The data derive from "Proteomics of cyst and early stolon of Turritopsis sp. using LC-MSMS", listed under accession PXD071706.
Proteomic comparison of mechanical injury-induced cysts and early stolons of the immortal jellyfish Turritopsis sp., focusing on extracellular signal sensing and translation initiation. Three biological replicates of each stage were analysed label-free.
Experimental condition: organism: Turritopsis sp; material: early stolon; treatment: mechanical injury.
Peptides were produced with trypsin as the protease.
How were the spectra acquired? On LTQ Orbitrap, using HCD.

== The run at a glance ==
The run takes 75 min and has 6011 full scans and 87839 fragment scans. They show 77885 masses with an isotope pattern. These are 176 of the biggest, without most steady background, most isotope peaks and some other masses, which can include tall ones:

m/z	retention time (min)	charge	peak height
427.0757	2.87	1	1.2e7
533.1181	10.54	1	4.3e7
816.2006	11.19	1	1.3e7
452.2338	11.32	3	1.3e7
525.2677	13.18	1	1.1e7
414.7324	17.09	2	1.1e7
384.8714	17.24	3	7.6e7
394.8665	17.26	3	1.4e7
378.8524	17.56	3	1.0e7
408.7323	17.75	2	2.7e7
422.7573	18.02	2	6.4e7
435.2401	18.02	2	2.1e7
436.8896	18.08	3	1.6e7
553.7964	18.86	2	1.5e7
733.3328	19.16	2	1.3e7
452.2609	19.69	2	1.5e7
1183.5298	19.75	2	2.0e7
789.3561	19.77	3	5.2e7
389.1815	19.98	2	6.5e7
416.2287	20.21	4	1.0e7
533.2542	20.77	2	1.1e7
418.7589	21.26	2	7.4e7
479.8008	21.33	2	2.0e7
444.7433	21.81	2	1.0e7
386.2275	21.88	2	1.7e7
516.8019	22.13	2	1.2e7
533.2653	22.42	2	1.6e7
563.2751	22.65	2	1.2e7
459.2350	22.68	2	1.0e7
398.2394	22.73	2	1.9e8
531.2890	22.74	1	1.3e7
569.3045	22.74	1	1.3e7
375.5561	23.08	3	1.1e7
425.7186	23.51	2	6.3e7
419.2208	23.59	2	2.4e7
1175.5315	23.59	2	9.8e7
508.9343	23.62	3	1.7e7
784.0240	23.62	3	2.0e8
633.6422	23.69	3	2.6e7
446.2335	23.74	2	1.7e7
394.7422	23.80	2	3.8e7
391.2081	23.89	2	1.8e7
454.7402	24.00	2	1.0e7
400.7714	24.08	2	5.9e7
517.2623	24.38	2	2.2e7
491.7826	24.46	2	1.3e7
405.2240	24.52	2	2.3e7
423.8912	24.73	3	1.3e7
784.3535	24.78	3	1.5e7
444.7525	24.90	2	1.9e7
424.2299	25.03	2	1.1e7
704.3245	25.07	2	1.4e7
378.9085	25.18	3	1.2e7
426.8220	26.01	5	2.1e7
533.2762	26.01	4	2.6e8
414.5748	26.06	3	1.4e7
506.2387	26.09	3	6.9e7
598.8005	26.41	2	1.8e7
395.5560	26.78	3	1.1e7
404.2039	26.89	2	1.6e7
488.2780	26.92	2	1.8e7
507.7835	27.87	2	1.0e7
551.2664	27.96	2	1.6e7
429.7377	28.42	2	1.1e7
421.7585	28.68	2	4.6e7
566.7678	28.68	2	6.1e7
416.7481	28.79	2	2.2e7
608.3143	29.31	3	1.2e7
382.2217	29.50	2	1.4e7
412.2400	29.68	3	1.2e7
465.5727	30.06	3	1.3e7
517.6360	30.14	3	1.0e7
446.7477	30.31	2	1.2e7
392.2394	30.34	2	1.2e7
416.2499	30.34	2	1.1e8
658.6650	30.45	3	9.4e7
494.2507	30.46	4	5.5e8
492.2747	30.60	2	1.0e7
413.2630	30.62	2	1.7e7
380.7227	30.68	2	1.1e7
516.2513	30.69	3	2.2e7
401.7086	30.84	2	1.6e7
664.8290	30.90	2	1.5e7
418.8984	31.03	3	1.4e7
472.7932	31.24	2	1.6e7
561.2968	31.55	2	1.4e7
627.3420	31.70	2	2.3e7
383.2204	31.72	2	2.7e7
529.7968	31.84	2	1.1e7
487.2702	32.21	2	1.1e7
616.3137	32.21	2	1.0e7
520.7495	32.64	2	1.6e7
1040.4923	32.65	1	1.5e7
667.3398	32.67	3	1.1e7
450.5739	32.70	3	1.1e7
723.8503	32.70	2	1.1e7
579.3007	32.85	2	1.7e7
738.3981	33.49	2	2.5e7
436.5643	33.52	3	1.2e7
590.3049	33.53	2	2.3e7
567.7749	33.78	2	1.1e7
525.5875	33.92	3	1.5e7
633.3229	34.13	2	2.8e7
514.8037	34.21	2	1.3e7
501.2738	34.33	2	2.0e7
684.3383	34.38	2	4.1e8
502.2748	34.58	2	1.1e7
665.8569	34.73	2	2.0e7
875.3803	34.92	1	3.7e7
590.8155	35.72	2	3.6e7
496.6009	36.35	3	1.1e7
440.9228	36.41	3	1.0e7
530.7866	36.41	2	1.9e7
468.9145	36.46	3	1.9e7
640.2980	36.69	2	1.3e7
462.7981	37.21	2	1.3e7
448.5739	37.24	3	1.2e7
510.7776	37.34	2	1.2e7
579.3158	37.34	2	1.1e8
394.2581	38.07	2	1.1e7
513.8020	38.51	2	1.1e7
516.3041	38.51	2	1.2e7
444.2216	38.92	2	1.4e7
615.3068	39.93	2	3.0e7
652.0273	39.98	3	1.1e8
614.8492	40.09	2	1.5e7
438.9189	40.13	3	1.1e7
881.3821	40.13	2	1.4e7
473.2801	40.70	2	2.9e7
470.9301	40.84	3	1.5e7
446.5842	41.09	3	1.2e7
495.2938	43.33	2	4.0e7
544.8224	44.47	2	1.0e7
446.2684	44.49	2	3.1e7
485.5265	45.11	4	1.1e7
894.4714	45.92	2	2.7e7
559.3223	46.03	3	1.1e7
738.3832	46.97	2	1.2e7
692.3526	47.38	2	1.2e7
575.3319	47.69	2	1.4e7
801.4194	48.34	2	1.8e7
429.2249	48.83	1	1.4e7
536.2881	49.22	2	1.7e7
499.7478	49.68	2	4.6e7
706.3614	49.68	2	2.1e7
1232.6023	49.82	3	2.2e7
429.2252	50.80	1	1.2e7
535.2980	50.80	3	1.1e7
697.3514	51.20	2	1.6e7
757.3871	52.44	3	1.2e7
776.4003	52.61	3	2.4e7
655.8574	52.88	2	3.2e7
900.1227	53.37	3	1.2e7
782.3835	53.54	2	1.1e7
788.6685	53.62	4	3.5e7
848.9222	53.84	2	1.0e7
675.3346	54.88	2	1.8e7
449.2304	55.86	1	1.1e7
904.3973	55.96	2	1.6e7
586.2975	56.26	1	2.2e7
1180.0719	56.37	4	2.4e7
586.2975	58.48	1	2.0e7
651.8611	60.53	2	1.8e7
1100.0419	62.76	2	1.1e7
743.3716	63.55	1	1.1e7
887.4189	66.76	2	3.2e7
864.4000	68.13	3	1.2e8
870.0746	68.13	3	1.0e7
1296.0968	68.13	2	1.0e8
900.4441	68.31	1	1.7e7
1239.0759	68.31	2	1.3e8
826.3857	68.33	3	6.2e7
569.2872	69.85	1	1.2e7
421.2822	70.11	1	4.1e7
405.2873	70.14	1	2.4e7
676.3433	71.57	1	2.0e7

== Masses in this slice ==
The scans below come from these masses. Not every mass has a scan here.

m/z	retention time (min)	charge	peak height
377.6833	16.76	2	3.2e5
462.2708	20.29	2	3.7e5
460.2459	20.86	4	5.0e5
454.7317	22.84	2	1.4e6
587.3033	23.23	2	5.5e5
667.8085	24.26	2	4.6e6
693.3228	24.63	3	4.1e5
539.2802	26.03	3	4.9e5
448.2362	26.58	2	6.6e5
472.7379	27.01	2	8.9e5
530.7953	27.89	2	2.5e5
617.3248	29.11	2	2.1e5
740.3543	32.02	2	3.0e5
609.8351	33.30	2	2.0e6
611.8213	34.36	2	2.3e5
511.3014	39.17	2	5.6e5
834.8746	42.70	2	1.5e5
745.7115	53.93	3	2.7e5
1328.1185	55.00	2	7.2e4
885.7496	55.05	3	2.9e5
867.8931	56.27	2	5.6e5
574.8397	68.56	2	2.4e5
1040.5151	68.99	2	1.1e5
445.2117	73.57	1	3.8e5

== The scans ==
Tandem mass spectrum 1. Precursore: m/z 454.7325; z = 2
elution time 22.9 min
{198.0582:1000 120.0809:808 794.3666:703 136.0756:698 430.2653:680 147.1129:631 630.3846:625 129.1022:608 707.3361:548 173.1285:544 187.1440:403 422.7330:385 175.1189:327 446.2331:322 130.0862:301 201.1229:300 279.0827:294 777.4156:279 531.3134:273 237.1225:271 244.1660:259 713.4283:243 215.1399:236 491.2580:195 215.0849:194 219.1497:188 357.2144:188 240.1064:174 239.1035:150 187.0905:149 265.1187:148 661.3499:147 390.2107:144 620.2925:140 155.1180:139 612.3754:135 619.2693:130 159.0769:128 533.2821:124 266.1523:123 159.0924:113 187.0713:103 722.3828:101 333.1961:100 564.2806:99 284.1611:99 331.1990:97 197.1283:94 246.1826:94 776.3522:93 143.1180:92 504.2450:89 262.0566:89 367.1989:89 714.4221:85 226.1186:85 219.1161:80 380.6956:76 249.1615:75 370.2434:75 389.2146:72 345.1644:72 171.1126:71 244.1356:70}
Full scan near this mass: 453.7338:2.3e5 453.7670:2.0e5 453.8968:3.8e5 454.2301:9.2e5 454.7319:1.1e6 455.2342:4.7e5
Fragment annotation:
* 129.10 = y1-H2O
* 130.09 = y1-NH3
* 147.11 = y1
* 159.09 = W immonium
* 173.13 = a2
* 201.12 = b2
* 333.20 = y2
* 345.16 = y6-H2O++
* 390.21 = y3
* 491.26 = y4
* 620.29 = y5
* 707.34 = y6
* 776.35 = y7-H2O
* 794.37 = y7
Peptide: LSSETGWK as its M+1 isotope
Probability: 99%
Close rivals: none

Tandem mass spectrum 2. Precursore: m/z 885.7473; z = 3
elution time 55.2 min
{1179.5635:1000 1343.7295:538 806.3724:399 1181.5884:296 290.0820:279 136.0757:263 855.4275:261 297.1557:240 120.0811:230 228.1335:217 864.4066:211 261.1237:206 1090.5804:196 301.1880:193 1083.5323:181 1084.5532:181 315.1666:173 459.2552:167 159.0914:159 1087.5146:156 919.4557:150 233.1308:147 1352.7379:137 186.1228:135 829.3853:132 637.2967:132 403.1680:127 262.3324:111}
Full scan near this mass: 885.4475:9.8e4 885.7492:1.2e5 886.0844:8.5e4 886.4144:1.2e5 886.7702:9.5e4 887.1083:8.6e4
Fragment annotation:
* 136.08 = Y immonium
* 228.13 = int IN
* 233.13 = int PY-CO
* 261.12 = int PY
* 290.08 = b2
* 301.19 = y3
* 403.17 = b3
* 459.26 = y5
* 806.37 = y8
* 919.46 = y9
* 1083.53 = y20++
* 1179.56 = y11
Peptide: C(cam)ELSSSQQTDINLPYLTMDASGPK
Probability: 90%
Close rivals: none

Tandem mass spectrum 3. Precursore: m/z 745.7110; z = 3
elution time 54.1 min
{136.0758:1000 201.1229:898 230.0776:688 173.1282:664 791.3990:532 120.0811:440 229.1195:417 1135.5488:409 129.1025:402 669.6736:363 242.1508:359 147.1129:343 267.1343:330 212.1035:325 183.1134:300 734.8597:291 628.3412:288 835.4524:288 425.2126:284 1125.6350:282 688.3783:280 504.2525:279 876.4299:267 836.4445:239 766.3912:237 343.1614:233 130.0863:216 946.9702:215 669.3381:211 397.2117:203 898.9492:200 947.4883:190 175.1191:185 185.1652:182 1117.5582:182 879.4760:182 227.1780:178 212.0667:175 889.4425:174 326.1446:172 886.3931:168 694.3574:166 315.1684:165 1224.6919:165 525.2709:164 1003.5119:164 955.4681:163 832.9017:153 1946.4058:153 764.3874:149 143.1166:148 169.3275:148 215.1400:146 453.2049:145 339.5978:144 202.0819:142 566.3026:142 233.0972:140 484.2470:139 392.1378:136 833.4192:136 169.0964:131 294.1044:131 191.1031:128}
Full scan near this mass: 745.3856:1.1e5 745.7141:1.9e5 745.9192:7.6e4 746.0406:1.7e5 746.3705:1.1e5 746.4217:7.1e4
Fragment annotation:
* 129.10 = y1-H2O
* 130.09 = y1-NH3
* 136.08 = Y immonium
* 147.11 = y1
* 201.12 = a2
* 229.12 = b2
* 315.17 = int VSGA
* 525.27 = y5
* 669.34 = y18+++
* 669.67 = y18+++ 13C
* 734.86 = y13++
* 791.40 = y14++
* 876.43 = y8
* 889.44 = y16-NH3++
* 898.95 = b16++
* 1003.51 = y18++
* 1117.56 = b10
Peptide: LDPNNVISTYLQHDVSGAYK as its M+1 isotope
Probability: 90%
Close rivals: none

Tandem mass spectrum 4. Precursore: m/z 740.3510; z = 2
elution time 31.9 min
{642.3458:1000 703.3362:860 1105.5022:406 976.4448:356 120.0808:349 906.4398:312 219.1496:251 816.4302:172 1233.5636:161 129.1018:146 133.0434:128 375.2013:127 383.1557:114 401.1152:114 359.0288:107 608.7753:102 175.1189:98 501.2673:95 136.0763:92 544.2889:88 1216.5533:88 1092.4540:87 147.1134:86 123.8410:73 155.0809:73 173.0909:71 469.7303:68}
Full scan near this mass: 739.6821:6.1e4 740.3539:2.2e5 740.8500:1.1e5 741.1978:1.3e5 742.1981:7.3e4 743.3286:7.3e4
Fragment annotation:
* 120.08 = F immonium
* 133.04 = C(cam) immonium
* 175.12 = y1
* 219.15 = a2
* 375.20 = b3
* 608.78 = y10-NH3++
* 703.34 = y6
* 816.43 = y7
* 976.44 = y8
* 1105.50 = y9
* 1233.56 = y10
Peptide: VFQEC(cam)LPNSTER
Probability: 98%
Close rivals: none

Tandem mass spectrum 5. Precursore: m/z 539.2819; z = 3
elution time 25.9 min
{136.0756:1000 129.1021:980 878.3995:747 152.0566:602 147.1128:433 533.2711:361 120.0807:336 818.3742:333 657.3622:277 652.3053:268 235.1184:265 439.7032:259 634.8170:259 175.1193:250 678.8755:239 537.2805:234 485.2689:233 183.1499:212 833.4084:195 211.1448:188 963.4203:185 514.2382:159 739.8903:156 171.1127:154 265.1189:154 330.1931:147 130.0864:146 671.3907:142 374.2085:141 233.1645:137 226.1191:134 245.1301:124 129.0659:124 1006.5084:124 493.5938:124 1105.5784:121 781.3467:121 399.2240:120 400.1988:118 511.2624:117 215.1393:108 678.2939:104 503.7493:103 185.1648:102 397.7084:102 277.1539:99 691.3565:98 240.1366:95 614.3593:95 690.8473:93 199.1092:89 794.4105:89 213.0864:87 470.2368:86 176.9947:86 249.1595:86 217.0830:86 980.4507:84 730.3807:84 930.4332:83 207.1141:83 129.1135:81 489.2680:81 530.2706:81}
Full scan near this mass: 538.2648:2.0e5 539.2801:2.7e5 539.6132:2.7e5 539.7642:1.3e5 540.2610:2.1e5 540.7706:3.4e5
Fragment annotation:
* 120.08 = F immonium
* 129.11 = R immonium
* 136.08 = Y immonium
* 175.12 = y1
* 235.12 = b2
* 330.19 = b3-H2O
* 374.21 = int PIY
* 439.70 = y8++
* 493.59 = y13+++
* 503.75 = y9++
* 511.26 = b4
* 533.27 = prec-H2O+++
* 537.28 = y5
* 634.82 = y11++
* 652.31 = y6
* 691.36 = y12++
* 739.89 = y13++
* 781.35 = y7
* 878.40 = y8
* 1006.51 = y9
* 1105.58 = y10
Peptide: HPIYVKPEDSGFAR
Probability: 99%
Close rivals: none

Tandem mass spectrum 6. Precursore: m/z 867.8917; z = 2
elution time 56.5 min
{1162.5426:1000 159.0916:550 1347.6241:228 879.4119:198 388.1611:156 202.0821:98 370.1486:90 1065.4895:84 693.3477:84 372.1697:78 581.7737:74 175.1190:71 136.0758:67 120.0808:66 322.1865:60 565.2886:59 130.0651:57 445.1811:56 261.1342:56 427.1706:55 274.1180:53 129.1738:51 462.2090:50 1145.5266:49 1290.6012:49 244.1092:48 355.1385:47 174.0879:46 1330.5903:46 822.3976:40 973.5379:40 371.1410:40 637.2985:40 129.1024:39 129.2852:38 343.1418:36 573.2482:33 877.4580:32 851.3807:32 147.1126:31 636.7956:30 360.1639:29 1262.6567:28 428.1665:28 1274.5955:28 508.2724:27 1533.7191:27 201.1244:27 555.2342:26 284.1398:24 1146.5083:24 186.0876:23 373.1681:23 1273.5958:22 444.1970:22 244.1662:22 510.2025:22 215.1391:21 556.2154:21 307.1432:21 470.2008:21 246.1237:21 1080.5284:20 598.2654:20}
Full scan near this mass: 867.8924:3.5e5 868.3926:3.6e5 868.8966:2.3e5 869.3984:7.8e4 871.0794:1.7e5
Fragment annotation:
* 120.08 = F immonium
* 159.09 = W immonium
* 174.09 = a2
* 175.12 = y1
* 186.09 = int GQ
* 202.08 = b2
* 244.11 = int WG
* 246.12 = int SW-CO
* 274.12 = int SW
* 284.14 = int PW
* 322.19 = y2
* 360.16 = a3
* 370.15 = b3-H2O
* 372.17 = int WGQ
* 388.16 = b3
* 427.17 = b4-H2O
* 445.18 = b4
* 555.23 = b5-H2O
* 556.22 = b5-NH3
* 565.29 = y4
* 581.77 = y9++
* 598.27 = int PWGE(me)N
* 636.80 = y10-H2O++
* 637.30 = y10-H2O++ 13C
* 879.41 = y7
* 1065.49 = y8
* 1145.53 = y9-NH3
* 1162.54 = y9
* 1290.60 = y10
* 1330.59 = y11-NH3
* 1347.62 = y11
Peptide: NSWGQPWGE(me)NGWFR
Probability: 45%
Close rivals: none

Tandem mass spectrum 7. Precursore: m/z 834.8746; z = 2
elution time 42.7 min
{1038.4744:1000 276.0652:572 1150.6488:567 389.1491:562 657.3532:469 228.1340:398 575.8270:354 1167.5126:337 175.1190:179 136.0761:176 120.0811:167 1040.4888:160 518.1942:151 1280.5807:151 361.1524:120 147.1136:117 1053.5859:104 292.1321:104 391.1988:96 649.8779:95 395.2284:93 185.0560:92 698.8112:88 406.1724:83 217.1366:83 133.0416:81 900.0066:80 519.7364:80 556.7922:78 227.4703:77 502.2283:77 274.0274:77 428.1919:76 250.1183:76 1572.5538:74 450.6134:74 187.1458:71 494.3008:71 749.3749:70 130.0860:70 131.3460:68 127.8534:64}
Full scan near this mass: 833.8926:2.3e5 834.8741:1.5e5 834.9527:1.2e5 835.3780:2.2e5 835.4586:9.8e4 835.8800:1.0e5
Fragment annotation:
* 133.04 = a1
* 136.08 = Y immonium
* 175.12 = y1
* 276.07 = b2
* 361.15 = a3
* 389.15 = b3
* 502.23 = b4
* 519.74 = y9++
* 1038.47 = y9
* 1167.51 = y10
* 1280.58 = y11
Peptide: C(cam)DILEPATMQGYDR
Probability: 90%
Close rivals: none

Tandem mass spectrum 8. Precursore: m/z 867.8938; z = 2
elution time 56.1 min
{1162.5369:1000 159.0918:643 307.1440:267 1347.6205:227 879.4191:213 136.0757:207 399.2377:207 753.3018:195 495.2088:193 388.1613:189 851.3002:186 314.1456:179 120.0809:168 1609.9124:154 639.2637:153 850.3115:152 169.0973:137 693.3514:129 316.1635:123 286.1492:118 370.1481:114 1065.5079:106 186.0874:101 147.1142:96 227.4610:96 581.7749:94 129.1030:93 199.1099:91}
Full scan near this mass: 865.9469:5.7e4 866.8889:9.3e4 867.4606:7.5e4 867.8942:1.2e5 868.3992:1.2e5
Fragment annotation:
* 120.08 = F immonium
* 159.09 = W immonium
* 186.09 = int GQ
* 370.15 = b3-H2O
* 388.16 = b3
* 581.77 = y9++
* 879.42 = y7
* 1065.51 = y8
* 1162.54 = y9
* 1347.62 = y11
Peptide: NSWGQPWGE(me)NGWFR
Probability: 25%
Close rivals: NSWGQPWGENGWFR(me) (15%)
Too few site-determining ions to place the modification firmly.

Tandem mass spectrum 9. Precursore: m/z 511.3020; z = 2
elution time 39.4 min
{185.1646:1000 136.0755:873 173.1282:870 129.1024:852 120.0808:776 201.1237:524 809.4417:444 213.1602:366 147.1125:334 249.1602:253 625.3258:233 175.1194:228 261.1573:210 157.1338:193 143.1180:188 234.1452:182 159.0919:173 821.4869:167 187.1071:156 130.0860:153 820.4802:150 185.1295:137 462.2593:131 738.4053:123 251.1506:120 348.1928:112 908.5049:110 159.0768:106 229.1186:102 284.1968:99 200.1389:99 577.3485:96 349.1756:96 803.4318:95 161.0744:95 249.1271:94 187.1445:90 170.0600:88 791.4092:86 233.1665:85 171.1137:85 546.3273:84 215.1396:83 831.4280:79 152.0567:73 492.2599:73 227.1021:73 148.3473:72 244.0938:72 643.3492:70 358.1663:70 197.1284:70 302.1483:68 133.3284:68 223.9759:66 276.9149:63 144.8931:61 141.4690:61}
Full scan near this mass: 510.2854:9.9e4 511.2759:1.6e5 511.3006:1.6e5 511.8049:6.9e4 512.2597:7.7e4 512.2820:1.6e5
Fragment annotation:
* 129.10 = y1-H2O
* 130.09 = y1-NH3
* 136.08 = Y immonium
* 147.11 = y1
* 185.16 = a2
* 213.16 = b2
* 234.15 = y2
* 284.20 = b3
* 348.19 = int ALY
* 349.18 = y3
* 462.26 = y4
* 625.33 = y5
* 738.41 = y6
* 809.44 = y7
* 908.50 = y8
Peptide: LVALYIDSK
Probability: 99%
Close rivals: none

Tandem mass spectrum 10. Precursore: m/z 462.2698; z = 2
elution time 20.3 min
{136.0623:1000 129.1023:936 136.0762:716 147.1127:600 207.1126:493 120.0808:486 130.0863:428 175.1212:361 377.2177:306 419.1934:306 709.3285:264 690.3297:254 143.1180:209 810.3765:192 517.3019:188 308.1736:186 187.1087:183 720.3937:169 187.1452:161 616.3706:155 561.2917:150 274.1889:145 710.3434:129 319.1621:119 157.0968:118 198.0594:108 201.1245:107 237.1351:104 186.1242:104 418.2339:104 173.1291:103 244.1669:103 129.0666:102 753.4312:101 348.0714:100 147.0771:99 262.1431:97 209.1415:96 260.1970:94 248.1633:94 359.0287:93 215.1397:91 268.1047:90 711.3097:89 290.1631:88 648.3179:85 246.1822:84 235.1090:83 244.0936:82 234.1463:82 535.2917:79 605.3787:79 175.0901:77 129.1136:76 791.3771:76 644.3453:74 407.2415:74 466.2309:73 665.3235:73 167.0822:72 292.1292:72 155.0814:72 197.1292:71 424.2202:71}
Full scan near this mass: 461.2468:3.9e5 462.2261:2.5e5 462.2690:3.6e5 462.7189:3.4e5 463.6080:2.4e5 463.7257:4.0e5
Fragment annotation:
* 129.10 = y1-H2O
* 130.09 = y1-NH3
* 143.12 = a2
* 147.11 = y1
* 262.14 = y2
* 290.16 = b3-H2O
* 308.17 = b3
* 319.16 = y3
* 377.22 = y7++
* 407.24 = b4
* 418.23 = y4
* 517.30 = y5
* 605.38 = b6
* 616.37 = y6
* 753.43 = y7
Peptide: GIHVVVGDK
Probability: 99%
Close rivals: none

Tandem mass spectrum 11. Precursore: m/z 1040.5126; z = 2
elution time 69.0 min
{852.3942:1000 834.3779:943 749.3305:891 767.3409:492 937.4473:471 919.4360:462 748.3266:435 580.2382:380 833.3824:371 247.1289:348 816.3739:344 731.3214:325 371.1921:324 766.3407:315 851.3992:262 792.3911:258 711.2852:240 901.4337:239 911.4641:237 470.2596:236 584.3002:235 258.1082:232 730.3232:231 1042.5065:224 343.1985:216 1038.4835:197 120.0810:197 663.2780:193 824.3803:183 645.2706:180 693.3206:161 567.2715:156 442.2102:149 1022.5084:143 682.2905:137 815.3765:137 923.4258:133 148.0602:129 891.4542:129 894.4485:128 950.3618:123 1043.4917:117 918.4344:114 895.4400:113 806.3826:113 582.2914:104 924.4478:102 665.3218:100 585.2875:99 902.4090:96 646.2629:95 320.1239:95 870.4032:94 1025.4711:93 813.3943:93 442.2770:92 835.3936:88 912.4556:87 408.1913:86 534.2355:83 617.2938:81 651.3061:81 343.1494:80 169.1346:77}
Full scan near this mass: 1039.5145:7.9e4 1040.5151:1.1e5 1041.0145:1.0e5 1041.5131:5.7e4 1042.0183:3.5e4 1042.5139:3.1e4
Fragment annotation:
* 120.08 = F immonium
* 148.06 = y1
* 247.13 = y2
* 258.11 = b3
* 343.20 = a4
* 371.19 = b4
* 470.26 = b5
* 567.27 = b6-NH3
* 584.30 = b6
* 911.46 = b9
* 1025.47 = b10-NH3
* 1042.51 = b10
Peptide: AADIVNPMVMPYFGDLVVE
Probability: 90%
Close rivals: none

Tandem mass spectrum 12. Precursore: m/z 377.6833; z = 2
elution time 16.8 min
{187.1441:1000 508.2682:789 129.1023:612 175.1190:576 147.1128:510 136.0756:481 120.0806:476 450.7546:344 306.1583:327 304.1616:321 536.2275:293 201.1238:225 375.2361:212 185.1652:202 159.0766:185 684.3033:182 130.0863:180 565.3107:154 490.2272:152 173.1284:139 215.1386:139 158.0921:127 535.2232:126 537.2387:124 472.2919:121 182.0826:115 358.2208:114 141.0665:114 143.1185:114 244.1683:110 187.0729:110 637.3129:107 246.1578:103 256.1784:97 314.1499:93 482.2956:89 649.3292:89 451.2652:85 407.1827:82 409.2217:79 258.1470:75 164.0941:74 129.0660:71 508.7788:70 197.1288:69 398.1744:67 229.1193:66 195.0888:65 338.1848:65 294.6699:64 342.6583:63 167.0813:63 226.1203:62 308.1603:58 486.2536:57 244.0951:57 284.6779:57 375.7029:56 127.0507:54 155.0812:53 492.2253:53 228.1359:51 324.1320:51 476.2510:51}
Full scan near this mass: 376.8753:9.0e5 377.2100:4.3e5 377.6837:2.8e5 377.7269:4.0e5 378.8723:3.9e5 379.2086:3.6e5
Fragment annotation: none made
Peptide: no confident match

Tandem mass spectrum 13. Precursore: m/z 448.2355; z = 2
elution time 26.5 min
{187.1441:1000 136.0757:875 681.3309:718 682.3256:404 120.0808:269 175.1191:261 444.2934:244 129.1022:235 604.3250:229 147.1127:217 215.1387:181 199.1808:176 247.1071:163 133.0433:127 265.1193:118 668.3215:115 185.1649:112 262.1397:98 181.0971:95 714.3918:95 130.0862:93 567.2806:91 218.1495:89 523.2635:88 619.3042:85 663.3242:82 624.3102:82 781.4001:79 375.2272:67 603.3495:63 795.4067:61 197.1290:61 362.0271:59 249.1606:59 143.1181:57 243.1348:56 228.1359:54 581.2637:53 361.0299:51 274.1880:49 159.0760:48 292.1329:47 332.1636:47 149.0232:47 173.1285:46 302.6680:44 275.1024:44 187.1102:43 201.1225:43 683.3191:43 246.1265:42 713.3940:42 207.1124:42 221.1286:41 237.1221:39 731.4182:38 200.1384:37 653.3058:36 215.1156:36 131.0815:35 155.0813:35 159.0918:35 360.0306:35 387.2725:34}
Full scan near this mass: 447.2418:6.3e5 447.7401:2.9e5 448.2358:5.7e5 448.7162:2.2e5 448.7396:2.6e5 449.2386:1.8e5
Fragment annotation:
* 120.08 = F immonium
* 175.12 = y1
* 187.14 = a2
* 197.13 = b2-H2O
* 215.12 = y2-NH3
* 215.14 = b2
* 332.16 = y7-H2O++
* 523.26 = y5
* 624.31 = y6
* 663.32 = y7-H2O
* 681.33 = y7
Peptide: TLGTGSFGR
Probability: 70%
Close rivals: none

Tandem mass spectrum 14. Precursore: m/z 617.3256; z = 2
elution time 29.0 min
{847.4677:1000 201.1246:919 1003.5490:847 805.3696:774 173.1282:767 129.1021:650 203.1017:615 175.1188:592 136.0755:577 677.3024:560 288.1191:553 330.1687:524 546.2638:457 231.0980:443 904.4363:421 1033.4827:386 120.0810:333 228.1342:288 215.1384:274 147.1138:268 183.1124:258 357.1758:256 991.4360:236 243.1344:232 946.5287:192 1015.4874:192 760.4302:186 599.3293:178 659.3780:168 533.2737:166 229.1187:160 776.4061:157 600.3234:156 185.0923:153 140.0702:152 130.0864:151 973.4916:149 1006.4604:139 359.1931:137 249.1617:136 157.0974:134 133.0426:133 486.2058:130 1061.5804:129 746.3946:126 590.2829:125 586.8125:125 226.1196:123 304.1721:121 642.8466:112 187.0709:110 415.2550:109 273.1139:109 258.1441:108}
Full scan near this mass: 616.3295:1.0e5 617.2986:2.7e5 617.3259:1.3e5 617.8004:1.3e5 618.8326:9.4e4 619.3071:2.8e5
Fragment annotation:
* 175.12 = y1
* 203.10 = a2
* 231.10 = b2
* 288.12 = b3
* 659.38 = y6
* 760.43 = y7
* 847.47 = y8
* 946.53 = y9
* 1003.55 = y10
Peptide: TEGVSTTNLVGR
Probability: 95%
Close rivals: none

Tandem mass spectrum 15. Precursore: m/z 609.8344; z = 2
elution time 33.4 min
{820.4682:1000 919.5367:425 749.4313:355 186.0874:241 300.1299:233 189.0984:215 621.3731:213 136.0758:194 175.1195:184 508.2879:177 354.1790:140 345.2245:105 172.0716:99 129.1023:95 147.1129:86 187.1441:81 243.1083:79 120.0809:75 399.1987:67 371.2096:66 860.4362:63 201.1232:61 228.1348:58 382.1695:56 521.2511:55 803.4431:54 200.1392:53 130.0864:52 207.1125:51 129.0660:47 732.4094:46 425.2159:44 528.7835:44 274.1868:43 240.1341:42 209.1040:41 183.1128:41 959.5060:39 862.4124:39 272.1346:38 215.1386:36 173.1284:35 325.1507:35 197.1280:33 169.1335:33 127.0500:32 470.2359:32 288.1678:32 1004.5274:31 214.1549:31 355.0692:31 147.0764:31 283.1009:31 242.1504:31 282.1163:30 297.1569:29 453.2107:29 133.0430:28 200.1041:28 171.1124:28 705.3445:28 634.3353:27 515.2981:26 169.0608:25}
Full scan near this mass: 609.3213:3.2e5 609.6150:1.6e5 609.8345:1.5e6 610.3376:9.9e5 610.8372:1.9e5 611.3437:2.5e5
Fragment annotation:
* 136.08 = Y immonium
* 171.11 = int VA
* 172.07 = b3
* 175.12 = y1
* 186.09 = int GQ
* 200.10 = int AQ
* 200.14 = int QV-CO
* 214.15 = int QL-CO
* 228.13 = int QV
* 242.15 = int QL
* 243.11 = int GGQ
* 272.13 = a4
* 274.19 = y2
* 282.12 = b4-H2O
* 283.10 = b4-NH3
* 300.13 = b4
* 345.22 = y3
* 382.17 = b5-NH3
* 399.20 = b5
* 453.21 = b6-NH3
* 470.24 = b6
* 508.29 = y4
* 621.37 = y5
* 732.41 = y6-NH3
* 749.43 = y6
* 803.44 = y7-NH3
* 820.47 = y7
* 919.54 = y8
Peptide: GGGQVAQLYAVR
Probability: 99%
Close rivals: none

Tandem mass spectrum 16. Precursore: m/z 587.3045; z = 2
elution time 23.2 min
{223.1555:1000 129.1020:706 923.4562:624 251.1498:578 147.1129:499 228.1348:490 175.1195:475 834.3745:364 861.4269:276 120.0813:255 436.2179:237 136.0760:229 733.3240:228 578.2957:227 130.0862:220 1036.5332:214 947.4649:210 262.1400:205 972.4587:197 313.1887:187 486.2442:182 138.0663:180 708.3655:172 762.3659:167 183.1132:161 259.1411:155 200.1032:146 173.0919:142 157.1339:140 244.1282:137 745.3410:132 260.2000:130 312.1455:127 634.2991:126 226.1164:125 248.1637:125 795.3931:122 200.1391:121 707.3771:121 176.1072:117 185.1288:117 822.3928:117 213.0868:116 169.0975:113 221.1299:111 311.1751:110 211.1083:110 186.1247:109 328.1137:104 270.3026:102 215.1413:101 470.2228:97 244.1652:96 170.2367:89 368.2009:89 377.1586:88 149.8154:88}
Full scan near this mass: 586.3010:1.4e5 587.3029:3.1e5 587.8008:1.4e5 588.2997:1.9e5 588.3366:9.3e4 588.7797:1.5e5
Fragment annotation:
* 129.10 = y1-H2O
* 130.09 = y1-NH3
* 147.11 = y1
* 223.16 = a2
* 228.13 = int GIG
* 248.16 = y2
* 251.15 = b2
* 436.22 = y4
* 578.30 = prec-H2O++
* 707.38 = y7
* 795.39 = b8
* 822.39 = y8
* 923.46 = y9
* 1036.53 = y10
Peptide: HITDTGIGMTK
Probability: 99%
Close rivals: none

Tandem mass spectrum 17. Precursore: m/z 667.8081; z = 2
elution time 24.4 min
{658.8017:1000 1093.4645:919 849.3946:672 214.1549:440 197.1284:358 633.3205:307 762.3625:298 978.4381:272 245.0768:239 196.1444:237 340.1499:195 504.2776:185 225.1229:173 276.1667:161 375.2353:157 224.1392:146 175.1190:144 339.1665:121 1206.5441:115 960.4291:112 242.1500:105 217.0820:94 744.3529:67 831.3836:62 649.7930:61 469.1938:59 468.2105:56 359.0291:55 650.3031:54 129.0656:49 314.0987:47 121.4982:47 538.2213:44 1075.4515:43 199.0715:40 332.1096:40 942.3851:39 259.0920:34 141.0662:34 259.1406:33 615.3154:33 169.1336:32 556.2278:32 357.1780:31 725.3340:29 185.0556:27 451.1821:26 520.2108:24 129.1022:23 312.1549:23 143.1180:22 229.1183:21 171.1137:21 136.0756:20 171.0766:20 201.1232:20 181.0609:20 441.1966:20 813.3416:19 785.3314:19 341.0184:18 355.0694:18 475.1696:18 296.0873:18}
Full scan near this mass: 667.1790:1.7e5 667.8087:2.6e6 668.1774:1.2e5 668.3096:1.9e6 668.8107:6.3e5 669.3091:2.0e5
Fragment annotation:
* 199.07 = int ES-H2O
* 201.12 = int LD-CO
* 214.15 = a2
* 217.08 = int ES
* 224.14 = b2-H2O
* 225.12 = b2-NH3
* 229.12 = int LD
* 242.15 = b2
* 245.08 = int DE
* 259.09 = int EE
* 259.14 = y2-NH3
* 276.17 = y2
* 314.10 = int DES-H2O
* 332.11 = int DES
* 339.17 = b3-H2O
* 340.15 = b3-NH3
* 357.18 = b3
* 375.24 = y3
* 468.21 = b4-H2O
* 469.19 = b4-NH3
* 475.17 = int ESEE
* 504.28 = y4
* 556.23 = b5-NH3
* 615.32 = y5-H2O
* 633.32 = y5
* 658.80 = prec-H2O++
* 744.35 = y6-H2O
* 762.36 = y6
* 831.38 = y7-H2O
* 849.39 = y7
* 960.43 = y8-H2O
* 978.44 = y8
* 1075.45 = y9-H2O
* 1093.46 = y9
* 1206.54 = y10
Peptide: QLDESEEEVSR(me)
Probability: 45%
Close rivals: none

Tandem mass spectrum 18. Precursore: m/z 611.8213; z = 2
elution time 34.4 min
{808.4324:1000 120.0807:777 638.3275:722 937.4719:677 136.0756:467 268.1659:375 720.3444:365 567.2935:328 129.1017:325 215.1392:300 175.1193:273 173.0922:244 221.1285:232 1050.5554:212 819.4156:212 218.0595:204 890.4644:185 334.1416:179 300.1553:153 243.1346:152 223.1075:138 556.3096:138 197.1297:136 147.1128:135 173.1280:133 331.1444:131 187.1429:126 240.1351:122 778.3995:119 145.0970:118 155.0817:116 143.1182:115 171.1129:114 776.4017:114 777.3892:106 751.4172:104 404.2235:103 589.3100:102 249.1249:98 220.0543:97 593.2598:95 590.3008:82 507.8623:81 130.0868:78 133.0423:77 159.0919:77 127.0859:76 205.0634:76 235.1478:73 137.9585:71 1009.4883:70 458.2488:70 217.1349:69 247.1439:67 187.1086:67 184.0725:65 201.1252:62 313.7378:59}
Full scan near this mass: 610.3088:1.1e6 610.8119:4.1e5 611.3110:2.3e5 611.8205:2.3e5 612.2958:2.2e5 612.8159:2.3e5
Fragment annotation:
* 136.08 = Y immonium
* 143.12 = int GI-CO
* 145.10 = a2
* 155.08 = b2-H2O
* 171.11 = int GI
* 173.09 = b2
* 175.12 = y1
* 187.14 = int TL-CO
* 197.13 = int TL-H2O
* 215.14 = int TL
* 243.13 = int LE
* 268.17 = b3-H2O
* 300.16 = int LEG
* 404.22 = y3
* 567.29 = y4
* 638.33 = y5
* 751.42 = y6
* 808.43 = y7
* 819.42 = b8
* 937.47 = y8
* 1050.56 = y9
Peptide: ATLEGIAYQTR
Probability: 90%
Close rivals: none

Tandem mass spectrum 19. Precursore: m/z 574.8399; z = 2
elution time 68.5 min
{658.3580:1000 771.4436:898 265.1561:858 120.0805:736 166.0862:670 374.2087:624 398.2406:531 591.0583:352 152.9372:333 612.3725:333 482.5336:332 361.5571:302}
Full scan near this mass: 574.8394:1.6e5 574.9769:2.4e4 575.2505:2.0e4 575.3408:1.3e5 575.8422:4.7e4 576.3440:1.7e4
Fragment annotation:
* 120.08 = F immonium
* 166.09 = y1
* 265.16 = y2
* 374.21 = int IPY
* 398.24 = b4
* 658.36 = b6
* 771.44 = b7
Peptide: QVGIPYIIVF
Probability: 99%
Close rivals: none

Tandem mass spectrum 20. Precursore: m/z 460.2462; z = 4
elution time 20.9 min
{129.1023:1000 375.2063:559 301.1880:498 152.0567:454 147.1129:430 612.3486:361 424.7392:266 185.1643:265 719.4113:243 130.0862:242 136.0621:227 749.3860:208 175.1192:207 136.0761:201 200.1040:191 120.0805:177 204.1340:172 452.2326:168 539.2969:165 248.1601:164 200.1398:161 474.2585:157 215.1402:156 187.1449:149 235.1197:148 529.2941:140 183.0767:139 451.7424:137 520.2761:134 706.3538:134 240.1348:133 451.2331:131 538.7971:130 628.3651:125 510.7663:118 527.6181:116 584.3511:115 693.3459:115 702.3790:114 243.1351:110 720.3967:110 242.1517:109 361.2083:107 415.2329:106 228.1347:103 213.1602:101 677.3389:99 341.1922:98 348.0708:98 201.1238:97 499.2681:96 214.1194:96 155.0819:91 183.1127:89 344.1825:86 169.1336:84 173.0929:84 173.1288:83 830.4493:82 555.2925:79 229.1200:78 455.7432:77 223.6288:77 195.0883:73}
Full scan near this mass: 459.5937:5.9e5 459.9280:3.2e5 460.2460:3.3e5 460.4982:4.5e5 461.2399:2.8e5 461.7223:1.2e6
Fragment annotation:
* 129.10 = y1-H2O
* 130.09 = y1-NH3
* 147.11 = y1
* 204.13 = y2
* 341.19 = y3
* 344.18 = b6-H2O++
* 375.21 = y14++++
* 455.74 = prec-H2O++++
* 510.77 = y10++
* 555.29 = y5
* 749.39 = b14++
Peptide: DKPHLNIGTIGHVDHGK
Probability: 90%
Close rivals: none

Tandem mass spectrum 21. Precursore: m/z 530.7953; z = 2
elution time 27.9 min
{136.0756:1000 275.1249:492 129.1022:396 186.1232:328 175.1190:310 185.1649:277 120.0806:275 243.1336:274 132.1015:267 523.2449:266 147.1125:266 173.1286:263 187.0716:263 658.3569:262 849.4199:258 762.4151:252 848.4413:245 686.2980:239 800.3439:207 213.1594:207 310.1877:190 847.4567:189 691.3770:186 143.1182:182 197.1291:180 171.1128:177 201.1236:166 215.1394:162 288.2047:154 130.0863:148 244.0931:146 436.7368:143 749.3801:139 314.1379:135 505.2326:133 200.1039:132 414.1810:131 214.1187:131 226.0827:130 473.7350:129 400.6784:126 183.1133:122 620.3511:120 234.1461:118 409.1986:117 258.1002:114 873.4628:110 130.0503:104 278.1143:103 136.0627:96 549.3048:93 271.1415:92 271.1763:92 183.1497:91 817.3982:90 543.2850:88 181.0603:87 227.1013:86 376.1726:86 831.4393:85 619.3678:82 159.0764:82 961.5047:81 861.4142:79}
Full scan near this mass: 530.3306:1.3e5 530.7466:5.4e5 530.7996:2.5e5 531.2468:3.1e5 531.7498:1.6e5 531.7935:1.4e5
Fragment annotation:
* 129.10 = y1-H2O
* 130.09 = y1-NH3
* 143.12 = a2
* 147.11 = y1
* 171.11 = b2
* 234.15 = y2
* 271.18 = a3
* 436.74 = y9-H2O++
* 549.30 = y5
* 620.35 = y6
* 691.38 = y7
* 762.42 = y8
* 873.46 = y9-NH3
* 961.50 = y10
Peptide: VAQAAAAMLSK
Probability: 99%
Close rivals: none

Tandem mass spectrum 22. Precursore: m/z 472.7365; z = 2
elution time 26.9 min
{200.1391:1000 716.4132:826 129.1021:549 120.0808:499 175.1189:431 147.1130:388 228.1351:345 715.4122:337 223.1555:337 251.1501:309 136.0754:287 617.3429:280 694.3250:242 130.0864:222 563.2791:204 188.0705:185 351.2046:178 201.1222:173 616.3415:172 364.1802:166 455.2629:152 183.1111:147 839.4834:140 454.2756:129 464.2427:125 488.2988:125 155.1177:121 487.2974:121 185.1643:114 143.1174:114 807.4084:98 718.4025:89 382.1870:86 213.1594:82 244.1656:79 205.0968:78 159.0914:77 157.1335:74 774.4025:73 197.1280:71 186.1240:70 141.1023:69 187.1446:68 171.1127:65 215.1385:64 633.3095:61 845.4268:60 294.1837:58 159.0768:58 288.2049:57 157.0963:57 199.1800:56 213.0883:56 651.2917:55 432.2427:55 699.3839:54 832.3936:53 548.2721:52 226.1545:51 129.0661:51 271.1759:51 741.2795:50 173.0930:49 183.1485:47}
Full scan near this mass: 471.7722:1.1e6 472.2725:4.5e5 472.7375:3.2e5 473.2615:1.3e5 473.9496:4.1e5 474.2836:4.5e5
Fragment annotation:
* 120.08 = F immonium
* 129.10 = y1-H2O
* 130.09 = y1-NH3
* 147.11 = y1
* 223.16 = a2
* 251.15 = b2
* 294.18 = y2
* 351.20 = y3
* 364.18 = b3-H2O
* 382.19 = b3
* 563.28 = y5
* 651.29 = b6
* 694.33 = y6
* 807.41 = y7
Peptide: HLMPDGFK
Probability: 99%
Close rivals: none

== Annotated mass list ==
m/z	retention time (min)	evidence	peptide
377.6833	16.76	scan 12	unassigned
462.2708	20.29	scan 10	GIHVVVGDK
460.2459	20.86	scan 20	DKPHLNIGTIGHVDHGK
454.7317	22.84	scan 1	LSSETGWK as its M+1 isotope
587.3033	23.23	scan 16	HITDTGIGMTK
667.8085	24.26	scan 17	QLDESEEEVSR(me) (only a guess)
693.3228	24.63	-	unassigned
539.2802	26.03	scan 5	HPIYVKPEDSGFAR
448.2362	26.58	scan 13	TLGTGSFGR (uncertain)
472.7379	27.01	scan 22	HLMPDGFK
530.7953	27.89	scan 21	VAQAAAAMLSK
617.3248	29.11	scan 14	TEGVSTTNLVGR
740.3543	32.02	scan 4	VFQEC(cam)LPNSTER
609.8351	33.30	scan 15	GGGQVAQLYAVR
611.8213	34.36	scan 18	ATLEGIAYQTR
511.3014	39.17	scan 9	LVALYIDSK
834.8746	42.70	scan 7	C(cam)DILEPATMQGYDR
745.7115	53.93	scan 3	LDPNNVISTYLQHDVSGAYK as its M+1 isotope
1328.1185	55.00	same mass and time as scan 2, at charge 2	C(cam)ELSSSQQTDINLPYLTMDASGPK
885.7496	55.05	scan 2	C(cam)ELSSSQQTDINLPYLTMDASGPK
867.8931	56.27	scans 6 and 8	NSWGQPWGE(me)NGWFR (only a guess)
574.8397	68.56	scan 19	QVGIPYIIVF
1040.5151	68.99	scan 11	AADIVNPMVMPYFGDLVVE
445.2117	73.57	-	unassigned